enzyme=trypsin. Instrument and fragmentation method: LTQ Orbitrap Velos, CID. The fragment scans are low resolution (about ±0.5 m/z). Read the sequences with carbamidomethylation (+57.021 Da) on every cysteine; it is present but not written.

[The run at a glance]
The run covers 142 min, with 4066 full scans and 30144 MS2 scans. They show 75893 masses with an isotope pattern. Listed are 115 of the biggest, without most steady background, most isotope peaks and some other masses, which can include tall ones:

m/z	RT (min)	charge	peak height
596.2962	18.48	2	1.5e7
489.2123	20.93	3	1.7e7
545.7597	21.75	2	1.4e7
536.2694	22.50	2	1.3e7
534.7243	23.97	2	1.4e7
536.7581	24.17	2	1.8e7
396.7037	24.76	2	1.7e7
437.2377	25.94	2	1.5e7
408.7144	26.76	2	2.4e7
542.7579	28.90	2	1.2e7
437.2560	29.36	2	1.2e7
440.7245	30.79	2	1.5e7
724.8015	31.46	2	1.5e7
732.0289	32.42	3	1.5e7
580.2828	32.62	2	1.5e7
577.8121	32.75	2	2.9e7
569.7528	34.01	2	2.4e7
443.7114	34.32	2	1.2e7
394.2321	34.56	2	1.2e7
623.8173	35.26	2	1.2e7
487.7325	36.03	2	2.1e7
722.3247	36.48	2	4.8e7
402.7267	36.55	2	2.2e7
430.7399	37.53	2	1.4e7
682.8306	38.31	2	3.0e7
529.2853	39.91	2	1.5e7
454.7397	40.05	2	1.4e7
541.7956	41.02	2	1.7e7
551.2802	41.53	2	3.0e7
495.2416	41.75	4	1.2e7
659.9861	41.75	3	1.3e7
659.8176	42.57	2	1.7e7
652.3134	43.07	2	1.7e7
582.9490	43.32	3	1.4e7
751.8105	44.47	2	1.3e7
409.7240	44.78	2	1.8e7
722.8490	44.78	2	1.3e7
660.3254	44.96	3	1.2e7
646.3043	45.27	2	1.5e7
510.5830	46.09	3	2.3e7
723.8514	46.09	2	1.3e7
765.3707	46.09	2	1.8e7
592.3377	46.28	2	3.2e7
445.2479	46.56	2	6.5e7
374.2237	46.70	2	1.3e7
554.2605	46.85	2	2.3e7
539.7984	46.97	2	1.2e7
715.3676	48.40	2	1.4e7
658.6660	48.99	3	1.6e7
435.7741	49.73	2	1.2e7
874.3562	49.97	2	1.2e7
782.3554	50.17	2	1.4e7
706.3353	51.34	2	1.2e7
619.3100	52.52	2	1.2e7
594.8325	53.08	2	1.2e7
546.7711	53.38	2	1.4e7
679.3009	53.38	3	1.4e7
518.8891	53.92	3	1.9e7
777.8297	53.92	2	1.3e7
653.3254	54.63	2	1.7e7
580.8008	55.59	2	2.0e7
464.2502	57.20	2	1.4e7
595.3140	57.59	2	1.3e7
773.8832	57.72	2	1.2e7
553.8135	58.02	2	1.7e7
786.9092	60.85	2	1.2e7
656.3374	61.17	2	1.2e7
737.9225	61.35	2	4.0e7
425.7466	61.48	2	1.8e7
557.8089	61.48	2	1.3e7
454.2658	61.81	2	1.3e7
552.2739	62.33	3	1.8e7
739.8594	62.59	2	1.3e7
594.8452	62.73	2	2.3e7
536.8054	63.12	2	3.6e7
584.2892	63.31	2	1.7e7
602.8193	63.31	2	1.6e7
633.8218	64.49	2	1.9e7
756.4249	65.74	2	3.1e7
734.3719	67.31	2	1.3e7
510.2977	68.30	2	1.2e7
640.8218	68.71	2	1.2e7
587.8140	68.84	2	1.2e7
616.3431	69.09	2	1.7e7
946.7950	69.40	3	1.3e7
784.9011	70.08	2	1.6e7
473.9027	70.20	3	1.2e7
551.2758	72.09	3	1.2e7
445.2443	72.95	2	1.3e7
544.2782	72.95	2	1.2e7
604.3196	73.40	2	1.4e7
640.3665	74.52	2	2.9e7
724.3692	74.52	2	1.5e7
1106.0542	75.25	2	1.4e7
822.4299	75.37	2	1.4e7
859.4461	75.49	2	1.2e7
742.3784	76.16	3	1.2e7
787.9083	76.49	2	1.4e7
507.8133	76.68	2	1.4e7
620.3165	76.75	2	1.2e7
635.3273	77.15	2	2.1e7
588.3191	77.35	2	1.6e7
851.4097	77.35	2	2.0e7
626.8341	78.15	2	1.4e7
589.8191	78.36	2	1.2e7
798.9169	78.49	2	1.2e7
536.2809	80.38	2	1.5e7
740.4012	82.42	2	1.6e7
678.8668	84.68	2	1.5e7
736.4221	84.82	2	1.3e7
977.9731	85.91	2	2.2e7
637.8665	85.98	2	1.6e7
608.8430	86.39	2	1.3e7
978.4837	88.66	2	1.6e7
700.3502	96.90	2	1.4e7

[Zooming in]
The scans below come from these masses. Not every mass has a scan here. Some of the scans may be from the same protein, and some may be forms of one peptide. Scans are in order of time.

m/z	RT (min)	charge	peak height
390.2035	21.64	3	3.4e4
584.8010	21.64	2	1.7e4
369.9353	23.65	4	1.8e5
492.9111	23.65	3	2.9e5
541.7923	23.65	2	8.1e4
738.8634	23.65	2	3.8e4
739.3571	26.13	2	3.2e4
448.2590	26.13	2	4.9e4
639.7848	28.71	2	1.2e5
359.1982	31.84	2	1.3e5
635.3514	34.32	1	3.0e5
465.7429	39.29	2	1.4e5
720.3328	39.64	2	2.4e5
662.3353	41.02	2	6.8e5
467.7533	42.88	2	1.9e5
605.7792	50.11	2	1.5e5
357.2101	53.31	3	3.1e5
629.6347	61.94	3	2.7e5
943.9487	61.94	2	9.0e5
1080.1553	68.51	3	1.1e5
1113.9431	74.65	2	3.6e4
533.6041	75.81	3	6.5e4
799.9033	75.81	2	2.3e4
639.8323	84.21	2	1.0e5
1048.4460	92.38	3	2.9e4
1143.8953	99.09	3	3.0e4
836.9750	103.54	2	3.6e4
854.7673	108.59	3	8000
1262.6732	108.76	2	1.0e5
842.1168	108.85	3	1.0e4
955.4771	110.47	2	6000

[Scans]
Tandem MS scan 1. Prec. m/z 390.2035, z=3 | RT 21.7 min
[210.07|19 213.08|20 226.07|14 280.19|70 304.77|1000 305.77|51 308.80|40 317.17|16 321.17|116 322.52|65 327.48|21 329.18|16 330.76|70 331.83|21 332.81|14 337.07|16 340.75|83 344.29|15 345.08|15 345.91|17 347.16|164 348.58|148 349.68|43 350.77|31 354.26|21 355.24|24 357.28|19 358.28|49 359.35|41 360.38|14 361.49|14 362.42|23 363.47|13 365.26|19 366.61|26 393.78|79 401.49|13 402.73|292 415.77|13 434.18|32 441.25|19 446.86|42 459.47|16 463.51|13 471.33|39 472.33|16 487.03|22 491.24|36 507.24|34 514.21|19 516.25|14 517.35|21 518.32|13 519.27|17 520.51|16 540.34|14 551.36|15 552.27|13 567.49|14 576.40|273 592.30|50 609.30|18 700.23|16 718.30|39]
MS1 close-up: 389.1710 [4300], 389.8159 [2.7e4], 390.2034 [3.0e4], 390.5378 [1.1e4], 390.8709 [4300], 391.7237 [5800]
Interpreted peaks:
m/z 321.17: y_3
m/z 491.24: y_5
m/z 592.30: y_6
m/z 354.26: y_7²⁺
m/z 402.73: y_8²⁺
m/z 471.33: y_9²⁺
m/z 347.16: b_3-H2O
Sequence: QVHPDTGISSK [firm, 99%]

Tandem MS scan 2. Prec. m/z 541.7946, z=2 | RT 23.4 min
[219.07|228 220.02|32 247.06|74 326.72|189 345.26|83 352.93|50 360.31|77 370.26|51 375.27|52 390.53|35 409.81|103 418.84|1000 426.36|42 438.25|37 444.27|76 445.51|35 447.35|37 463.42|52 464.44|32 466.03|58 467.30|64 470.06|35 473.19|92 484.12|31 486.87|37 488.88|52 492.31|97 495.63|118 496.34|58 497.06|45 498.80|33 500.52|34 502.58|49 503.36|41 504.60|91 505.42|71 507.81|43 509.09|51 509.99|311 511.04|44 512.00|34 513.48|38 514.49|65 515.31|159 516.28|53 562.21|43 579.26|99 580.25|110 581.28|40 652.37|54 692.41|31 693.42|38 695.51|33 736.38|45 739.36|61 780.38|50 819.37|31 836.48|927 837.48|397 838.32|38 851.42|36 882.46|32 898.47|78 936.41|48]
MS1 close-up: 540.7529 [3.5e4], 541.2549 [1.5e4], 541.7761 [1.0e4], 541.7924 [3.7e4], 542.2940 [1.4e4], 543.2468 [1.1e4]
Interpreted peaks:
m/z 345.26: y_3
m/z 444.27: y_4
m/z 515.31: y_5
m/z 652.37: y_6
m/z 326.72: y_6²⁺
m/z 739.36: y_7
m/z 836.48: y_8
m/z 418.84: y_8²⁺
m/z 247.06: b_2
m/z 426.36: y_4-H2O
m/z 409.81: y_8-H2O²⁺
m/z 219.07: a_2
m/z 516.28: y_5 isotope
Sequence: M[+15.9949]VPSHAVVAR [firm, 99%]

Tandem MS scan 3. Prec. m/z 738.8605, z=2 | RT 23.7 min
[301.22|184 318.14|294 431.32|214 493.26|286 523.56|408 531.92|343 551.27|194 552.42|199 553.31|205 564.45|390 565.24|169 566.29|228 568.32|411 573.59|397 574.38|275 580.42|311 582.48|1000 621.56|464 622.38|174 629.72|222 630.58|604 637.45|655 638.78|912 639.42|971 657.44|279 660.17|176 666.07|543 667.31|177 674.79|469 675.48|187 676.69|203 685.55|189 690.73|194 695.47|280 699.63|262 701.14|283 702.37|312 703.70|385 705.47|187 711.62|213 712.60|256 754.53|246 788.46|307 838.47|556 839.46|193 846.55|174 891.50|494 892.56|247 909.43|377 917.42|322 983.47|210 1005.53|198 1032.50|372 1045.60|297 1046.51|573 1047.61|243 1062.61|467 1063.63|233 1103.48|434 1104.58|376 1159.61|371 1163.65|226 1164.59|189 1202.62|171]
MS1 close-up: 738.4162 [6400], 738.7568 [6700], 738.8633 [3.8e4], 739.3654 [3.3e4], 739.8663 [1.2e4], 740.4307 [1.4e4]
Interpreted peaks:
m/z 318.14: y_3
m/z 431.32: y_4
m/z 639.42: y_6
m/z 754.53: y_7
m/z 891.50: y_8
m/z 1005.53: y_9
m/z 1062.61: y_10
m/z 531.92: y_10²⁺
m/z 1163.65: y_11
m/z 582.48: y_11²⁺
m/z 638.78: y_12²⁺
m/z 703.70: y_13²⁺
m/z 838.47: b_8
m/z 909.43: b_9
m/z 1046.51: b_10
m/z 1159.61: b_11
m/z 580.42: b_11²⁺
m/z 637.45: b_12²⁺
m/z 666.07: b_13²⁺
m/z 301.22: y_3-NH3
m/z 705.47: b_7-H2O
m/z 568.32: y_5 or b_6-H2O
m/z 839.46: b_8 isotope
m/z 892.56: y_8 isotope
m/z 1047.61: b_10 isotope
m/z 1063.63: y_10 isotope
m/z 1164.59: y_11 isotope
Sequence: AEITGNHDAHLNGK [firm, 99%]

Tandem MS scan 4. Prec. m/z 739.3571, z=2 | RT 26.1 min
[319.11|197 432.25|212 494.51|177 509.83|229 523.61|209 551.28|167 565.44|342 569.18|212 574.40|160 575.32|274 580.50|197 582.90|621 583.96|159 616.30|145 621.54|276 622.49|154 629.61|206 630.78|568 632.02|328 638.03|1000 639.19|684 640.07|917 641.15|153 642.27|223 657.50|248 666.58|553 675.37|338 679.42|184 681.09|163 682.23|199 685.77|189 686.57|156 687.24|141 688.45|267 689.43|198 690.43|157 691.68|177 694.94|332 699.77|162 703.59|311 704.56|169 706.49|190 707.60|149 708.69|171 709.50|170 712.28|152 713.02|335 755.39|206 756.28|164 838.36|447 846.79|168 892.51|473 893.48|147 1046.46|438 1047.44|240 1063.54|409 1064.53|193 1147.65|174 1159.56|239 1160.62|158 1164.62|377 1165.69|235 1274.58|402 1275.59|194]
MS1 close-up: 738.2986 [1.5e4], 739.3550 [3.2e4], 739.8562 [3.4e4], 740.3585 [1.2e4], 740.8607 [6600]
Against scan 3, the neutral mass is about 0.99 Da heavier. Recurring here: scan 3's b_8, b_10, b_11 and y_11²⁺.
Interpreted peaks:
m/z 319.11: y_3
m/z 432.25: y_4
m/z 755.39: y_7
m/z 892.51: y_8
m/z 1063.54: y_10
m/z 1164.62: y_11
m/z 582.90: y_11²⁺
m/z 838.36: b_8
m/z 1046.46: b_10
m/z 1159.56: b_11
m/z 1274.58: b_12
m/z 638.03: b_12²⁺
m/z 666.58: b_13²⁺
m/z 551.28: y_5-H2O
m/z 569.18: b_6-NH3 or y_5
m/z 893.48: y_8 isotope
m/z 1047.44: b_10 isotope
m/z 1064.53: y_10 isotope
m/z 1160.62: b_11 isotope
m/z 1165.69: y_11 isotope
m/z 1275.59: b_12 isotope
Sequence: AEITGNHDAHLN[+0.9840]GK [firm, 99%]

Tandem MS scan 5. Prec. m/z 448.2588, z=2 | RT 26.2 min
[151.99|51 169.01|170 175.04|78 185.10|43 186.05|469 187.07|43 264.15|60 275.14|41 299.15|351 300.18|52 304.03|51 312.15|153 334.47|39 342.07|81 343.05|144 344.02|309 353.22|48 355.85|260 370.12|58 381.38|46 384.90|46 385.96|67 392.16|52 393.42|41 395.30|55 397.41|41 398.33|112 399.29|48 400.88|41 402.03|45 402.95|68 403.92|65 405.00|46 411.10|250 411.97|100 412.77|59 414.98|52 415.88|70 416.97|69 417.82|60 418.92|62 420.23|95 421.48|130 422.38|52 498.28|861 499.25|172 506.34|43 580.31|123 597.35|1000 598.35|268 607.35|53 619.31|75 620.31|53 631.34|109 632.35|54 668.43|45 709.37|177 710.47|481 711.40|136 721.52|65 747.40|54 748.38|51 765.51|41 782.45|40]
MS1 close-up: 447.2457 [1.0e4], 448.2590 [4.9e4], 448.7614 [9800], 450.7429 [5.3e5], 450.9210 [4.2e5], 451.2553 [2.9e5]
Interpreted peaks:
m/z 175.04: y_1
m/z 312.15: y_2
m/z 411.10: y_3
m/z 498.28: y_4
m/z 597.35: y_5
m/z 710.47: y_6
m/z 355.85: y_6²⁺
m/z 420.23: y_7²⁺
m/z 186.05: b_2
m/z 299.15: b_3
m/z 398.33: b_4
m/z 721.52: b_7
m/z 580.31: y_5-NH3
m/z 169.01: b_2-NH3
m/z 499.25: y_4 isotope
m/z 598.35: y_5 isotope
m/z 711.40: y_6 isotope
Sequence: GQIVSVHR [firm, 98%]

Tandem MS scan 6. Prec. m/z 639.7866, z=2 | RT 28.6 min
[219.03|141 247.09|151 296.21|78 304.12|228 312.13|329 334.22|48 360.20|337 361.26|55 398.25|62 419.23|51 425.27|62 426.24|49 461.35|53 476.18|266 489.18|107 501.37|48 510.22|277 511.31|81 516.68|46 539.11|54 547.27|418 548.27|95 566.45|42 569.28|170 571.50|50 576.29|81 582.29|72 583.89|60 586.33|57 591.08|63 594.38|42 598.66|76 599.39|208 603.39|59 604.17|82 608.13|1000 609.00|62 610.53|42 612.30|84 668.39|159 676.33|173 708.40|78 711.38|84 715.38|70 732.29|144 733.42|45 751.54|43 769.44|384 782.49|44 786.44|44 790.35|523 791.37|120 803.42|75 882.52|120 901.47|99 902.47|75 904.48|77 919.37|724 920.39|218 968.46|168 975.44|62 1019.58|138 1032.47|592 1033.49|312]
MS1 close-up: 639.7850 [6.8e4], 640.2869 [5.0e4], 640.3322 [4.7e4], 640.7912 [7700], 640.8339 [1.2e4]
Interpreted peaks:
m/z 304.12: y_2
m/z 419.23: y_3
m/z 476.18: y_4
m/z 547.27: y_5
m/z 676.33: y_6
m/z 790.35: y_7
m/z 919.37: y_8
m/z 1032.47: y_9
m/z 516.68: y_9²⁺
m/z 566.45: y_10²⁺
m/z 247.09: b_2
m/z 360.20: b_3
m/z 489.18: b_4
m/z 603.39: b_5
m/z 732.29: b_6
m/z 803.42: b_7
m/z 975.44: b_9
m/z 586.33: b_5-NH3
m/z 715.38: b_6-NH3
m/z 786.44: b_7-NH3
m/z 219.03: a_2
m/z 461.35: a_4
m/z 361.26: b_3 isotope
m/z 548.27: y_5 isotope
m/z 733.42: b_6 isotope
m/z 791.37: y_7 isotope
m/z 920.39: y_8 isotope
m/z 1033.49: y_9 isotope
Sequence: M[+15.9949]VIENEAGDER [firm, 99%]

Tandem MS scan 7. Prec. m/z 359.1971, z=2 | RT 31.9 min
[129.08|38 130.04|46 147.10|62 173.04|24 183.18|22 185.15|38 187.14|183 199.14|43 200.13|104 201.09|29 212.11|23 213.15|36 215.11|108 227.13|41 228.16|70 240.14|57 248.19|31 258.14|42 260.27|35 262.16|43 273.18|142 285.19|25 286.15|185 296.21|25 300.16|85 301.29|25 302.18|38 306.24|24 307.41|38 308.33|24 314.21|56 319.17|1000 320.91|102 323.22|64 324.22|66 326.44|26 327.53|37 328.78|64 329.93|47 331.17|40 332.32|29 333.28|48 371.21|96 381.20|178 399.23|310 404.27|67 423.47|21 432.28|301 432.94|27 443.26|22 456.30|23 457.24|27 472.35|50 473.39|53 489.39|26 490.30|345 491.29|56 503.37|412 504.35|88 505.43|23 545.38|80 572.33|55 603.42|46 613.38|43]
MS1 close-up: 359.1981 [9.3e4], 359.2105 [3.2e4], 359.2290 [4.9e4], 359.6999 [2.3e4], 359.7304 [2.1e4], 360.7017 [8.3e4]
Interpreted peaks:
m/z 262.16: y_2
m/z 319.17: y_3
m/z 432.28: y_4
m/z 545.38: y_5
m/z 273.18: y_5²⁺
m/z 173.04: b_2
m/z 286.15: b_3
m/z 399.23: b_4
m/z 456.30: b_5
m/z 302.18: y_3-NH3
m/z 381.20: b_4-H2O
m/z 258.14: a_3
m/z 371.21: a_4
Sequence: GDLIGSR [fair, 80%]; or none of these [speculative, 20%]

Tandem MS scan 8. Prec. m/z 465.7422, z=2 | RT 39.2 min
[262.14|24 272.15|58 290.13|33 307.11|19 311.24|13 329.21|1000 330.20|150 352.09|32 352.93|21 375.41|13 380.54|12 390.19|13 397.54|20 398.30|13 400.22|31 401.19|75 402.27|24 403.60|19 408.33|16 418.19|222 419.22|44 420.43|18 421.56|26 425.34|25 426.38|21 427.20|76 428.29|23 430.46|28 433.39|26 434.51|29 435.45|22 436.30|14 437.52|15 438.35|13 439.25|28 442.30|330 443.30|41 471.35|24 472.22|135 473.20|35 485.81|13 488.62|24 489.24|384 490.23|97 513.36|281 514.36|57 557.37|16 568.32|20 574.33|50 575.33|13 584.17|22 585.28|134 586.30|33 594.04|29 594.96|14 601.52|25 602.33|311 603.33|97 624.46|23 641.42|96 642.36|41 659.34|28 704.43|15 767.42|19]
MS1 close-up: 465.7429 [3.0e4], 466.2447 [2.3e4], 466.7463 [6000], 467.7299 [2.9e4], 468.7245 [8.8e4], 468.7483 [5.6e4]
Interpreted peaks: no ion series assigned
Sequence: unidentified

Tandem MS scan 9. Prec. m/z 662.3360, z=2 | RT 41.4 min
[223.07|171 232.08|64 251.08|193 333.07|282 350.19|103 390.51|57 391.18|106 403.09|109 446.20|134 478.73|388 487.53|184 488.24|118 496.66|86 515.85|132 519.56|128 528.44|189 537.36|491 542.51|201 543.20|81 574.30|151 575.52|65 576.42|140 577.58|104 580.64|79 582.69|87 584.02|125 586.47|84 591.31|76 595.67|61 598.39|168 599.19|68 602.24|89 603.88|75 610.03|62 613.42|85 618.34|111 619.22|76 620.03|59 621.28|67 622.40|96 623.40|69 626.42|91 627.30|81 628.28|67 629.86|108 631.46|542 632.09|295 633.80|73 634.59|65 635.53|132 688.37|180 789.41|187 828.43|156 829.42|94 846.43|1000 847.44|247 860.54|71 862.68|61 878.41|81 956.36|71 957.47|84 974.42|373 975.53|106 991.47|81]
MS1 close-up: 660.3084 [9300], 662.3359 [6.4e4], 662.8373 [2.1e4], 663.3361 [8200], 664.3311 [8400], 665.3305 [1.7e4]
Interpreted peaks:
m/z 232.08: y_2
m/z 333.07: y_3
m/z 446.20: y_4
m/z 574.30: y_5
m/z 688.37: y_6
m/z 789.41: y_7
m/z 846.43: y_8
m/z 974.42: y_9
m/z 537.36: y_10²⁺
m/z 251.08: b_2
m/z 350.19: b_3
m/z 878.41: b_8
m/z 991.47: b_9
m/z 828.43: y_8-H2O
m/z 957.47: y_9-NH3
m/z 478.73: y_9-H2O²⁺
m/z 618.34: b_6-H2O
m/z 223.07: a_2
m/z 847.44: y_8 isotope
m/z 975.53: y_9 isotope
Sequence: SYVQGTNQITGR [firm, 99%]

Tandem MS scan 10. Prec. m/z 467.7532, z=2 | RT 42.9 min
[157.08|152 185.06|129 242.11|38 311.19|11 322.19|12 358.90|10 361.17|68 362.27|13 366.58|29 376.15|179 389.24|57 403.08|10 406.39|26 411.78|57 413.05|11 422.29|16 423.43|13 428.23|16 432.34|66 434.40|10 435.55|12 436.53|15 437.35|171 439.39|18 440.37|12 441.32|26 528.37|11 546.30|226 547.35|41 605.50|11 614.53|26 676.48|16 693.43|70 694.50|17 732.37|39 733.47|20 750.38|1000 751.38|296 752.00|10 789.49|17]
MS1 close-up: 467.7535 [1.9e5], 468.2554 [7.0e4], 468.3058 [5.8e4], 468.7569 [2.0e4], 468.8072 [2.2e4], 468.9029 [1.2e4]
Interpreted peaks:
m/z 361.17: y_3
m/z 546.30: y_5
m/z 693.43: y_6
m/z 750.38: y_7
m/z 376.15: y_7²⁺
m/z 185.06: b_2
m/z 242.11: b_3
m/z 389.24: b_4
m/z 732.37: y_7-H2O
m/z 157.08: a_2
m/z 362.27: y_3 isotope
m/z 547.35: y_5 isotope
m/z 694.50: y_6 isotope
m/z 733.47: y_7-H2O isotope
m/z 751.38: y_7 isotope
Sequence: AIGM[+15.9949]ANLTK [fair, 80%]; or none of these [speculative, 20%]

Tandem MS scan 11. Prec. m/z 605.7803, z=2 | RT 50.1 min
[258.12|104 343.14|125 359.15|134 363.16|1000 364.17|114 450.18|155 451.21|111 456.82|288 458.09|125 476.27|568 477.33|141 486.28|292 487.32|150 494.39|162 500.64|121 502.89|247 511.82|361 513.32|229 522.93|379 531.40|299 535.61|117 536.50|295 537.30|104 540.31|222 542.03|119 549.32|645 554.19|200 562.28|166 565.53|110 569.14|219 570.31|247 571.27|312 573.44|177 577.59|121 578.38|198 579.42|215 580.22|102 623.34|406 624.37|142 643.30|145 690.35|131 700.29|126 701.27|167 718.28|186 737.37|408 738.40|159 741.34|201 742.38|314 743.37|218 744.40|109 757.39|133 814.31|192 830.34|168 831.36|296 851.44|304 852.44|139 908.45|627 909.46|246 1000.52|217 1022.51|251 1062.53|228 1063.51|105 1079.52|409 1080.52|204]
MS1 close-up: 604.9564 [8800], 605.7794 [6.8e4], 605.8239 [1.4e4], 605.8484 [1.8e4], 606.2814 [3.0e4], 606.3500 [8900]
Interpreted peaks:
m/z 363.16: y_3
m/z 476.27: y_4
m/z 623.34: y_5
m/z 737.37: y_6
m/z 851.44: y_7
m/z 908.45: y_8
m/z 1022.51: y_9
m/z 511.82: y_9²⁺
m/z 1079.52: y_10
m/z 540.31: y_10²⁺
m/z 258.12: y_2-H2O
m/z 1062.53: y_10-NH3
m/z 343.14: b_4-NH3
m/z 718.28: b_7-NH3
m/z 830.34: b_8-H2O
m/z 831.36: b_8-NH3
m/z 364.17: y_3 isotope
m/z 477.33: y_4 isotope
m/z 624.37: y_5 isotope
m/z 738.40: y_6 isotope
m/z 852.44: y_7 isotope
m/z 909.46: y_8 isotope
m/z 1063.51: y_10-NH3 isotope
m/z 1080.52: y_10 isotope
Sequence: MGNGNNFLSEK [firm, 99%]

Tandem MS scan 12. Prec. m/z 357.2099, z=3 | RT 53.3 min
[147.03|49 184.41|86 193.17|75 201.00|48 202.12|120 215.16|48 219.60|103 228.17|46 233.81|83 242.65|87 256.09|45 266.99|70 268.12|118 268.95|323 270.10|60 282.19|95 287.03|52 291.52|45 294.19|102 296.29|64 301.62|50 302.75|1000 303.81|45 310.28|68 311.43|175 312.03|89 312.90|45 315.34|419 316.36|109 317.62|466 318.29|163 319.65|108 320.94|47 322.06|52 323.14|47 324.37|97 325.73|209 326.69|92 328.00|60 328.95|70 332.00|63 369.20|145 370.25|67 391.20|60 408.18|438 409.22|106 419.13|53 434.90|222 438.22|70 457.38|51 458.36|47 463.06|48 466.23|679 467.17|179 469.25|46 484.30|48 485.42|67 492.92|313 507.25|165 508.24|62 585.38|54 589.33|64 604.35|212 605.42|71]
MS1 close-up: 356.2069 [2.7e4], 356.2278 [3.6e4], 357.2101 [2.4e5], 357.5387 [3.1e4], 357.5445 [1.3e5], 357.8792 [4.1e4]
Interpreted peaks: no ion series assigned
Sequence: not identified

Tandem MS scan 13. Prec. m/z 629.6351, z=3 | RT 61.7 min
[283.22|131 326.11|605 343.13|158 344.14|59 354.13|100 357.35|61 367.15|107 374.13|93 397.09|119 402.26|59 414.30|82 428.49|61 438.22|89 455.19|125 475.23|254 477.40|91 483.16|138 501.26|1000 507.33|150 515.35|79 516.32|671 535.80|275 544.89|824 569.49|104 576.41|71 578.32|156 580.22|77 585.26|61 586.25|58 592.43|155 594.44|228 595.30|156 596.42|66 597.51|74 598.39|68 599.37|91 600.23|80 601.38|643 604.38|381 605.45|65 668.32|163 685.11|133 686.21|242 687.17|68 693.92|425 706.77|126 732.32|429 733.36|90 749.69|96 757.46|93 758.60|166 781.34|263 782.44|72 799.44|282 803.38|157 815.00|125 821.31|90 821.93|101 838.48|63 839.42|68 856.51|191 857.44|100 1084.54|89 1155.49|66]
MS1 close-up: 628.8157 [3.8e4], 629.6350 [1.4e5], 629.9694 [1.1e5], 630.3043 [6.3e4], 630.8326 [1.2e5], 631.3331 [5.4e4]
Interpreted peaks:
m/z 374.13: y_3
m/z 475.23: y_4
m/z 604.38: y_5
m/z 732.32: y_6
m/z 803.38: y_7
m/z 402.26: y_7²⁺
m/z 516.32: y_9²⁺
m/z 544.89: y_10²⁺
m/z 601.38: y_11²⁺
m/z 693.92: y_13²⁺
m/z 758.60: y_14²⁺
m/z 815.00: y_15²⁺
m/z 501.26: b_4
m/z 686.21: b_6
m/z 799.44: b_7
m/z 856.51: b_8
m/z 477.40: b_9²⁺
m/z 1084.54: b_10
m/z 1155.49: b_11
m/z 578.32: b_11²⁺
m/z 706.77: b_13²⁺
m/z 757.46: b_14²⁺
m/z 821.31: b_15²⁺
m/z 592.43: y_11-H2O²⁺
m/z 354.13: b_3-H2O
m/z 483.16: b_4-H2O
m/z 668.32: b_6-H2O
m/z 781.34: b_7-H2O
m/z 838.48: b_8-H2O
m/z 839.42: b_8-NH3
m/z 569.49: b_11-H2O²⁺
m/z 605.45: y_5 isotope
m/z 687.17: b_6 isotope
m/z 733.36: y_6 isotope
m/z 857.44: b_8 isotope
Sequence: EELEGQLGPMAQETQAR [firm, 99%]

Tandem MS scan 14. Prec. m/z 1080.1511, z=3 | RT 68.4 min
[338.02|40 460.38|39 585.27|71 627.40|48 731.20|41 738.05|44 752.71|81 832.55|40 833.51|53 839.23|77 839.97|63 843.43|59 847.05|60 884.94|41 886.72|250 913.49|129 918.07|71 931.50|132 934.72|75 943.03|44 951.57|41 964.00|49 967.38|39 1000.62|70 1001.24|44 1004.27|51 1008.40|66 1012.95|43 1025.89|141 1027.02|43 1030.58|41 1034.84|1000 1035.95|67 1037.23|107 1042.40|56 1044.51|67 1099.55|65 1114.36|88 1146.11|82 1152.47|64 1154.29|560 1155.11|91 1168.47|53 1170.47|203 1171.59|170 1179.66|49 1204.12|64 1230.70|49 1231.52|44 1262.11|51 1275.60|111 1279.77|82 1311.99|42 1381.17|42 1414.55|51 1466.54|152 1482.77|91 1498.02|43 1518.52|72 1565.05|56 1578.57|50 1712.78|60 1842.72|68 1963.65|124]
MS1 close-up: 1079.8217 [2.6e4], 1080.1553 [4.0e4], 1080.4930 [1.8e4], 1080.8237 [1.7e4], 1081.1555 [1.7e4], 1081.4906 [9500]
Interpreted peaks:
m/z 1275.60: y_12
m/z 886.72: y_17²⁺
m/z 1034.84: y_20²⁺
m/z 1154.29: y_23²⁺
m/z 1204.12: y_24²⁺
m/z 1381.17: y_27²⁺
m/z 931.50: b_8
m/z 1099.55: b_10
m/z 1170.47: b_11
m/z 1466.54: b_14
m/z 1963.65: b_19
m/z 1179.66: b_23²⁺
m/z 1025.89: y_20-H2O²⁺
m/z 1152.47: b_11-H2O
m/z 913.49: y_18-H2O²⁺ or b_8-H2O
m/z 1171.59: b_11 isotope
Sequence: CSETPEQVPAAPQAPGVEN[+0.9840]PPEADCMIGTGK [tentative, 50%]; or none of these [tentative, 50%]

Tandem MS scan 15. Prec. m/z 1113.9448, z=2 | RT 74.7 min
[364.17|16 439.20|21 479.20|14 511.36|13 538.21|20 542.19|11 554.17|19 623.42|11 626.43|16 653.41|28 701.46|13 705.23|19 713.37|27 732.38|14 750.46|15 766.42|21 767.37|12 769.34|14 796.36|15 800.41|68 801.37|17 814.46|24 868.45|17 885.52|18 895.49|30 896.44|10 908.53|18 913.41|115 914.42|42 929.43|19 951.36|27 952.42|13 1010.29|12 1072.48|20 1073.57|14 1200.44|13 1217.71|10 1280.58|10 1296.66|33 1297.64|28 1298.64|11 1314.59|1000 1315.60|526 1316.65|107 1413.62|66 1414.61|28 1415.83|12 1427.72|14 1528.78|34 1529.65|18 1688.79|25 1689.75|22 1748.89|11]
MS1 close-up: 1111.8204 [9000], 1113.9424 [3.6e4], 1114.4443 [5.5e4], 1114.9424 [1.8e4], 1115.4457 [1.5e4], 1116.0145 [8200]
Interpreted peaks:
m/z 713.37: y_6
m/z 800.41: y_7
m/z 929.43: y_8
m/z 1314.59: y_11
m/z 1413.62: y_12
m/z 1528.78: y_13
m/z 1688.79: y_14
m/z 814.46: b_6
m/z 913.41: b_7
m/z 1296.66: y_11-H2O
m/z 895.49: b_7-H2O
m/z 801.37: y_7 isotope
m/z 896.44: b_7-H2O isotope
m/z 914.42: b_7 isotope
m/z 1315.60: y_11 isotope
m/z 1414.61: y_12 isotope
m/z 1529.65: y_13 isotope
m/z 1689.75: y_14 isotope
Sequence: LFDYCDVPQCESSFDCGK [firm, 99%]

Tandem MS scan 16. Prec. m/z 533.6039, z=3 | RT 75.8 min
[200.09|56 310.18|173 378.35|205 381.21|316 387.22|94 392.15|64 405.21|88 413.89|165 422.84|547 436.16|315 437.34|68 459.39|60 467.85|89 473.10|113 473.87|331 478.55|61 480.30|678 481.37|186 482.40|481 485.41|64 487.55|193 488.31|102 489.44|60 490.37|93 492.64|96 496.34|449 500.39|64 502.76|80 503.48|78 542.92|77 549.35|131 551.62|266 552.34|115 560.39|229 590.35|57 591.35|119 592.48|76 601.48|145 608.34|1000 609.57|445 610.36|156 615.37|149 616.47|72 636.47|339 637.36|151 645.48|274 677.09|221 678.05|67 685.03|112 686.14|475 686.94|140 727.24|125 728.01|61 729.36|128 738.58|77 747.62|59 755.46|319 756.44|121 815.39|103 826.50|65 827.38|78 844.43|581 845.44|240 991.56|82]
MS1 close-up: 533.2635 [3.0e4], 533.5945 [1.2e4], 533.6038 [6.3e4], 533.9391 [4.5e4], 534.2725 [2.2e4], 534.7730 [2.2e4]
Interpreted peaks:
m/z 601.48: y_5
m/z 729.36: y_6
m/z 844.43: y_7
m/z 422.84: y_7²⁺
m/z 991.56: y_8
m/z 496.34: y_8²⁺
m/z 608.34: b_5
m/z 755.46: b_6
m/z 378.35: b_6²⁺
m/z 436.16: b_7²⁺
m/z 549.35: b_9²⁺
m/z 727.24: b_12²⁺
m/z 485.41: y_4-NH3
m/z 826.50: y_7-H2O
m/z 487.55: y_8-H2O²⁺
m/z 590.35: b_5-H2O
m/z 756.44: b_6 isotope
m/z 845.44: y_7 isotope
Sequence: YESVEM[+15.9949]N[+0.9840]KVLLEK [good, 90%]

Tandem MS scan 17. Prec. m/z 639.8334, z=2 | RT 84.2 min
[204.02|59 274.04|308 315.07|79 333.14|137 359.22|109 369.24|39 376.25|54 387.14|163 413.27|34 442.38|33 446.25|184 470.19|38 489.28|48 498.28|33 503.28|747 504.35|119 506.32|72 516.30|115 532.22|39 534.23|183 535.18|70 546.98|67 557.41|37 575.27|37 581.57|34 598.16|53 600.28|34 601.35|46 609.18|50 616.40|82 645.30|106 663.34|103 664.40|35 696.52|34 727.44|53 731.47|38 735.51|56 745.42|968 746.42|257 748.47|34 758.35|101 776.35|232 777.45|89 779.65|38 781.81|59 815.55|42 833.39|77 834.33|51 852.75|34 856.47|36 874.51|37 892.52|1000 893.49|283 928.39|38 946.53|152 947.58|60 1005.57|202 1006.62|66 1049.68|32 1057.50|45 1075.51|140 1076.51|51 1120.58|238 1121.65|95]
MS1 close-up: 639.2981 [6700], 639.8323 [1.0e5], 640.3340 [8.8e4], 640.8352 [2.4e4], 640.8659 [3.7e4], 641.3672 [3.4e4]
Interpreted peaks:
m/z 204.02: y_2
m/z 333.14: y_3
m/z 446.25: y_4
m/z 503.28: y_5
m/z 616.40: y_6
m/z 745.42: y_7
m/z 892.52: y_8
m/z 1005.57: y_9
m/z 1120.58: y_10
m/z 274.04: b_3
m/z 387.14: b_4
m/z 534.23: b_5
m/z 663.34: b_6
m/z 776.35: b_7
m/z 833.39: b_8
m/z 946.53: b_9
m/z 1075.51: b_10
m/z 315.07: y_3-H2O
m/z 727.44: y_7-H2O
m/z 874.51: y_8-H2O
m/z 369.24: b_4-H2O
m/z 516.30: b_5-H2O
m/z 645.30: b_6-H2O
m/z 758.35: b_7-H2O
m/z 928.39: b_9-H2O
m/z 1057.50: b_10-H2O
m/z 359.22: a_4
m/z 506.32: a_5
m/z 504.35: y_5 isotope
m/z 535.18: b_5 isotope
m/z 664.40: b_6 isotope
m/z 746.42: y_7 isotope
m/z 777.45: b_7 isotope
m/z 834.33: b_8 isotope
m/z 893.49: y_8 isotope
m/z 947.58: b_9 isotope
m/z 1006.62: y_9 isotope
m/z 1076.51: b_10 isotope
m/z 1121.65: y_10 isotope
Sequence: SADLFEIGLEGK [firm, 99%]

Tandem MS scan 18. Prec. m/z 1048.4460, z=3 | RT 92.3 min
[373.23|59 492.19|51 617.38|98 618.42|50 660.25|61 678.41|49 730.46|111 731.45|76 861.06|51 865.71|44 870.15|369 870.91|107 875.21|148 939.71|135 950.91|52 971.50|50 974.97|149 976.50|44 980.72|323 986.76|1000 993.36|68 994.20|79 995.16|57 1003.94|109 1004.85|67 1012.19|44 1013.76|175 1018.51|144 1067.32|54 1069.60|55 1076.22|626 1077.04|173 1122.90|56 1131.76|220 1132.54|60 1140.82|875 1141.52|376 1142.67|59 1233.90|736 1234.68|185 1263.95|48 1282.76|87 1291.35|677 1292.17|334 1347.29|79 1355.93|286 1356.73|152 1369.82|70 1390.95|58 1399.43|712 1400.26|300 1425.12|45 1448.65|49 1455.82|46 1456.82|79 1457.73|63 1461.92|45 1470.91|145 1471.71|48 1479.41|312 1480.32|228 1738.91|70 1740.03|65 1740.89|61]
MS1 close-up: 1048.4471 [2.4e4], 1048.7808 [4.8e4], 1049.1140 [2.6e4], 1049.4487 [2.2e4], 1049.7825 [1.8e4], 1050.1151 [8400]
Interpreted peaks:
m/z 373.23: y_3
m/z 617.38: y_5
m/z 730.46: y_6
m/z 1069.60: y_9
m/z 875.21: y_15²⁺
m/z 939.71: y_16²⁺
m/z 1003.94: y_17²⁺
m/z 1076.22: y_19²⁺
m/z 1233.90: y_21²⁺
m/z 1291.35: y_22²⁺
m/z 1355.93: y_23²⁺
m/z 1399.43: y_24²⁺
m/z 1479.41: y_25²⁺
m/z 986.76: y_25³⁺
m/z 678.41: b_6
m/z 993.36: b_8
m/z 1263.95: b_22²⁺
m/z 1131.76: y_20-H2O²⁺
m/z 660.25: b_6-H2O
m/z 1140.82: y_20²⁺ or y_10
m/z 618.42: y_5 isotope
Sequence: SVCSEDWESGEEFTCTVAHSDLPFPEK [firm, 99%]

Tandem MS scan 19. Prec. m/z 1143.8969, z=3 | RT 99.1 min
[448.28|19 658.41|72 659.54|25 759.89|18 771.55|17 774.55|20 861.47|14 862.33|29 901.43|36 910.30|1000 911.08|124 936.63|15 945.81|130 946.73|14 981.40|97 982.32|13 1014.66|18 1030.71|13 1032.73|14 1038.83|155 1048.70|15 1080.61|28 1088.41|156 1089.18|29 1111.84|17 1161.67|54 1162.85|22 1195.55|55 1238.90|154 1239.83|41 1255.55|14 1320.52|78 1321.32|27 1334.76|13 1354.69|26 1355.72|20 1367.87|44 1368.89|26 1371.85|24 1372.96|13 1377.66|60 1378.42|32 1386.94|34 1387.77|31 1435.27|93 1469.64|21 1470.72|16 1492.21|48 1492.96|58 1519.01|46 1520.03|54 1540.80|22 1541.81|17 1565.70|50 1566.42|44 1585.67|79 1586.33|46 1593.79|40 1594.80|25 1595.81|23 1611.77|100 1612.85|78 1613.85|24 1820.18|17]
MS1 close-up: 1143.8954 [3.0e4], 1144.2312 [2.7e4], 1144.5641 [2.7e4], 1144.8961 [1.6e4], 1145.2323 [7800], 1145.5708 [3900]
Interpreted peaks:
m/z 658.41: y_6
m/z 771.55: y_7
m/z 1367.87: y_15
m/z 910.30: y_19²⁺
m/z 945.81: y_20²⁺
m/z 981.40: y_21²⁺
m/z 1038.83: y_22²⁺
m/z 1088.41: y_23²⁺
m/z 1238.90: y_26²⁺
m/z 1320.52: y_27²⁺
m/z 1585.67: y_32²⁺
m/z 1255.55: b_11
m/z 1354.69: b_12
m/z 1469.64: b_13
m/z 1540.80: b_14
m/z 1611.77: b_15
m/z 1080.61: b_20²⁺
m/z 1386.94: b_28²⁺
m/z 1593.79: b_15-H2O
m/z 659.54: y_6 isotope
m/z 1355.72: b_12 isotope
m/z 1368.89: y_15 isotope
m/z 1470.72: b_13 isotope
m/z 1541.81: b_14 isotope
m/z 1612.85: b_15 isotope
Sequence: IFGEDDNYSDVVDAAPPTRPGAGAGSVLPLFPGK [good, 90%]

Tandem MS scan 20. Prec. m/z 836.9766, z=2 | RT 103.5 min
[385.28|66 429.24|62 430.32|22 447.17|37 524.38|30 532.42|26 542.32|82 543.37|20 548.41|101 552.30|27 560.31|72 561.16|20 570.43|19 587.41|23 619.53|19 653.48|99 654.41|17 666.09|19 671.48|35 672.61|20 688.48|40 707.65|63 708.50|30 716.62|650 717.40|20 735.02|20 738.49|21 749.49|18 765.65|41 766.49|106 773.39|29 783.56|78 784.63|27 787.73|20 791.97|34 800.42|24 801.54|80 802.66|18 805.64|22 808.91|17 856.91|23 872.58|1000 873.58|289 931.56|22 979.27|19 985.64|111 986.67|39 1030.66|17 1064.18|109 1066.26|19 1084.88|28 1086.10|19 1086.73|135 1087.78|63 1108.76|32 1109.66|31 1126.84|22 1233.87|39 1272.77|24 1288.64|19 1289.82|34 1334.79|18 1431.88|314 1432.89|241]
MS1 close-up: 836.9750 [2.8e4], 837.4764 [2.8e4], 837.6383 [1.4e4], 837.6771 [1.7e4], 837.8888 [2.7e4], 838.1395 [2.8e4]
Interpreted peaks:
m/z 385.28: y_3
m/z 548.41: y_4
m/z 872.58: y_7
m/z 985.64: y_8
m/z 1086.73: y_9
m/z 1233.87: y_10
m/z 1431.88: y_12
m/z 716.62: y_12²⁺
m/z 587.41: b_5
m/z 688.48: b_6
m/z 801.54: b_7
m/z 671.48: b_6-NH3
m/z 783.56: b_7-H2O
m/z 1108.76: b_10-NH3
m/z 672.61: b_6-NH3 isotope
m/z 802.66: b_7 isotope
m/z 873.58: y_7 isotope
m/z 986.67: y_8 isotope
m/z 1087.78: y_9 isotope
m/z 1432.89: y_12 isotope
Sequence: QIPTFTIPNLYPLR [firm, 99%]

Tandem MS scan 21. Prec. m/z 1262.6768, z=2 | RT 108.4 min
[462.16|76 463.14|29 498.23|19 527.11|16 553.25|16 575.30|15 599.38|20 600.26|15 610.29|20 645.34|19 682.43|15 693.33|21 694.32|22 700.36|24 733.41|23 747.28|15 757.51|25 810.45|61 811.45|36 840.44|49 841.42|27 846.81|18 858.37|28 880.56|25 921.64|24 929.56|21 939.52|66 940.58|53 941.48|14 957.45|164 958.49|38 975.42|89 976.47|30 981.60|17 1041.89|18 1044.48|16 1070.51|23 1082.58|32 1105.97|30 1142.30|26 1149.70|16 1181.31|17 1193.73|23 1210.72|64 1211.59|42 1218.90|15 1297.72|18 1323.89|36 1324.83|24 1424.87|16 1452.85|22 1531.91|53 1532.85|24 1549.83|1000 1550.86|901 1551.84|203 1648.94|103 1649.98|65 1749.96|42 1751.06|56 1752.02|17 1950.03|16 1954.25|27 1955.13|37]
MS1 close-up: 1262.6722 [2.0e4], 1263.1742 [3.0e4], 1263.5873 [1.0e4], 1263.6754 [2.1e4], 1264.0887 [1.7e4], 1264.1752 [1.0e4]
Interpreted peaks:
m/z 462.16: y_4
m/z 733.41: y_7
m/z 880.56: y_8
m/z 981.60: y_9
m/z 1082.58: y_10
m/z 1210.72: y_11
m/z 1323.89: y_12
m/z 1452.85: y_13
m/z 1549.83: y_14
m/z 1648.94: y_15
m/z 1749.96: y_16
m/z 975.42: b_9
m/z 1950.03: b_18
m/z 1193.73: y_11-NH3
m/z 1531.91: y_14-H2O
m/z 610.29: b_6-H2O
m/z 757.51: b_7-H2O
m/z 858.37: b_8-H2O
m/z 957.45: b_9-H2O
m/z 463.14: y_4 isotope
m/z 976.47: b_9 isotope
m/z 1211.59: y_11 isotope
m/z 1324.83: y_12 isotope
m/z 1550.86: y_14 isotope
m/z 1649.98: y_15 isotope
m/z 1751.06: y_16 isotope
Sequence: TLVEQGFTVPEIQTTFGTIPAFK [firm, 99%]

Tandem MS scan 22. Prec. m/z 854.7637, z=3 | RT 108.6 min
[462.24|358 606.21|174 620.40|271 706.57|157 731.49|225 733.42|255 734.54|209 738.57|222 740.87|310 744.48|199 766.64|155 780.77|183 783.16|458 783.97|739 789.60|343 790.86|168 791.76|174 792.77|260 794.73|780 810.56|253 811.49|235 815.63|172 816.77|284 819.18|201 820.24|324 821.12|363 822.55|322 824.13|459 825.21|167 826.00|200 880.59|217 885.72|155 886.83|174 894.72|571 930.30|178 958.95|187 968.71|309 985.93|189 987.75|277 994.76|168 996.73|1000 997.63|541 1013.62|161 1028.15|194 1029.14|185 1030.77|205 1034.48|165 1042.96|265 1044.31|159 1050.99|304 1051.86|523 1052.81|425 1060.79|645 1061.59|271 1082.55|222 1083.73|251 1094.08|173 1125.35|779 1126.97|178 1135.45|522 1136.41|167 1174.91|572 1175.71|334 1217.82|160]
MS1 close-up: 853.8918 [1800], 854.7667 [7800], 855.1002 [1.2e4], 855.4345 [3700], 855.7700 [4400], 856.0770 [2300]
Compared with scan 21, this peptide measures about 37.93 Da heavier. The peaks in common include scan 21's y_4, y_7, y_8 and y_10.
Interpreted peaks:
m/z 462.24: y_4
m/z 733.42: y_7
m/z 880.59: y_8
m/z 1082.55: y_10
m/z 606.21: y_11²⁺
m/z 794.73: y_14²⁺
m/z 894.72: y_16²⁺
m/z 996.73: y_18²⁺
m/z 1060.79: y_19²⁺
m/z 1125.35: y_20²⁺
m/z 1174.91: y_21²⁺
m/z 620.40: b_11²⁺
m/z 740.87: b_13²⁺
m/z 791.76: b_14²⁺
m/z 994.76: b_18²⁺
m/z 1050.99: b_19²⁺
m/z 1135.45: b_21²⁺
Sequence: TLVEQGFTVPEIQTTFGTIPAFK with a calcium ion in place of two protons (+37.947 Da); the site is not settled [good, 90%]

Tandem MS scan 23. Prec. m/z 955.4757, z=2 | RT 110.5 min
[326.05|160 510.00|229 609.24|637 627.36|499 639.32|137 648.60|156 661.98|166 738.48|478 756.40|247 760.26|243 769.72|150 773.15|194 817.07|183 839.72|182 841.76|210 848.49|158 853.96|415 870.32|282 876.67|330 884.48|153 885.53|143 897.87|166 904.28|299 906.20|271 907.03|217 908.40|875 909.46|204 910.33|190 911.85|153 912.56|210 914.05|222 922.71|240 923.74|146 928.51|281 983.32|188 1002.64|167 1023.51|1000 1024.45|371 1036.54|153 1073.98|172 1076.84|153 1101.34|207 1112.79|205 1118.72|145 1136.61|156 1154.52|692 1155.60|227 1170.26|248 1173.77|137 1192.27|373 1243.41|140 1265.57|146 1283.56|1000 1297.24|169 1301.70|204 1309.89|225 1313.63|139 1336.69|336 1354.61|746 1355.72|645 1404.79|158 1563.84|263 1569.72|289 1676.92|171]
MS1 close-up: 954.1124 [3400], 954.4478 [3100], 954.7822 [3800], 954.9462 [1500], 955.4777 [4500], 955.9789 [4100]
Interpreted peaks:
m/z 609.24: y_5
m/z 908.40: y_8
m/z 1023.51: y_9
m/z 1154.52: y_10
m/z 1283.56: y_11
m/z 1354.61: y_12
m/z 906.20: y_16²⁺
m/z 627.36: b_6
m/z 756.40: b_7
m/z 1301.70: b_12
m/z 1563.84: b_14
m/z 1676.92: b_15
m/z 1265.57: y_11-H2O
m/z 738.48: y_6 or b_7-H2O
m/z 909.46: y_8 isotope
m/z 1024.45: y_9 isotope
m/z 1155.60: y_10 isotope
m/z 1355.72: y_12 isotope
Sequence: VLETLAEMDGLEDFLSK [firm, 99%]

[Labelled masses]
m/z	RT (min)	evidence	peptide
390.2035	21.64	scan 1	QVHPDTGISSK
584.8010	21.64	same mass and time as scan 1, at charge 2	QVHPDTGISSK
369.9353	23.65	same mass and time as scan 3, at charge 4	AEITGNHDAHLNGK
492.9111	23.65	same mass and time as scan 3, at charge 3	AEITGNHDAHLNGK
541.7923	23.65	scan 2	M[+15.9949]VPSHAVVAR
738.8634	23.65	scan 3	AEITGNHDAHLNGK
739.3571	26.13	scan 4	AEITGNHDAHLN[+0.9840]GK
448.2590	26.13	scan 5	GQIVSVHR
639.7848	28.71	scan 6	M[+15.9949]VIENEAGDER
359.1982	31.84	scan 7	GDLIGSR (uncertain)
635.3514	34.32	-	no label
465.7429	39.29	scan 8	no label
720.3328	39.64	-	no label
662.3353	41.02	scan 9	SYVQGTNQITGR
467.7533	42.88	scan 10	AIGM[+15.9949]ANLTK (uncertain)
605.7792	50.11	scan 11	MGNGNNFLSEK
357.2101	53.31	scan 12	no label
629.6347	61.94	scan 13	EELEGQLGPMAQETQAR
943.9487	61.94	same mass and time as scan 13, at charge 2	EELEGQLGPMAQETQAR
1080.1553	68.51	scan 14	CSETPEQVPAAPQAPGVEN[+0.9840]PPEADCMIGTGK (uncertain)
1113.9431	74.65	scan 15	LFDYCDVPQCESSFDCGK
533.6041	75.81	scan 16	YESVEM[+15.9949]N[+0.9840]KVLLEK
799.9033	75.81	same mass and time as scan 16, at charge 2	YESVEM[+15.9949]N[+0.9840]KVLLEK
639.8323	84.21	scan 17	SADLFEIGLEGK
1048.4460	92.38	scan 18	SVCSEDWESGEEFTCTVAHSDLPFPEK
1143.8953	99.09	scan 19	IFGEDDNYSDVVDAAPPTRPGAGAGSVLPLFPGK
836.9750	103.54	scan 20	QIPTFTIPNLYPLR
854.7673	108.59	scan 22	TLVEQGFTVPEIQTTFGTIPAFK and a calcium ion in place of two protons (+37.947 Da), position not fixed by the fragments
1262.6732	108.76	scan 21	TLVEQGFTVPEIQTTFGTIPAFK
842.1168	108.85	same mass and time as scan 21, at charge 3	TLVEQGFTVPEIQTTFGTIPAFK
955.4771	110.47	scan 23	VLETLAEMDGLEDFLSK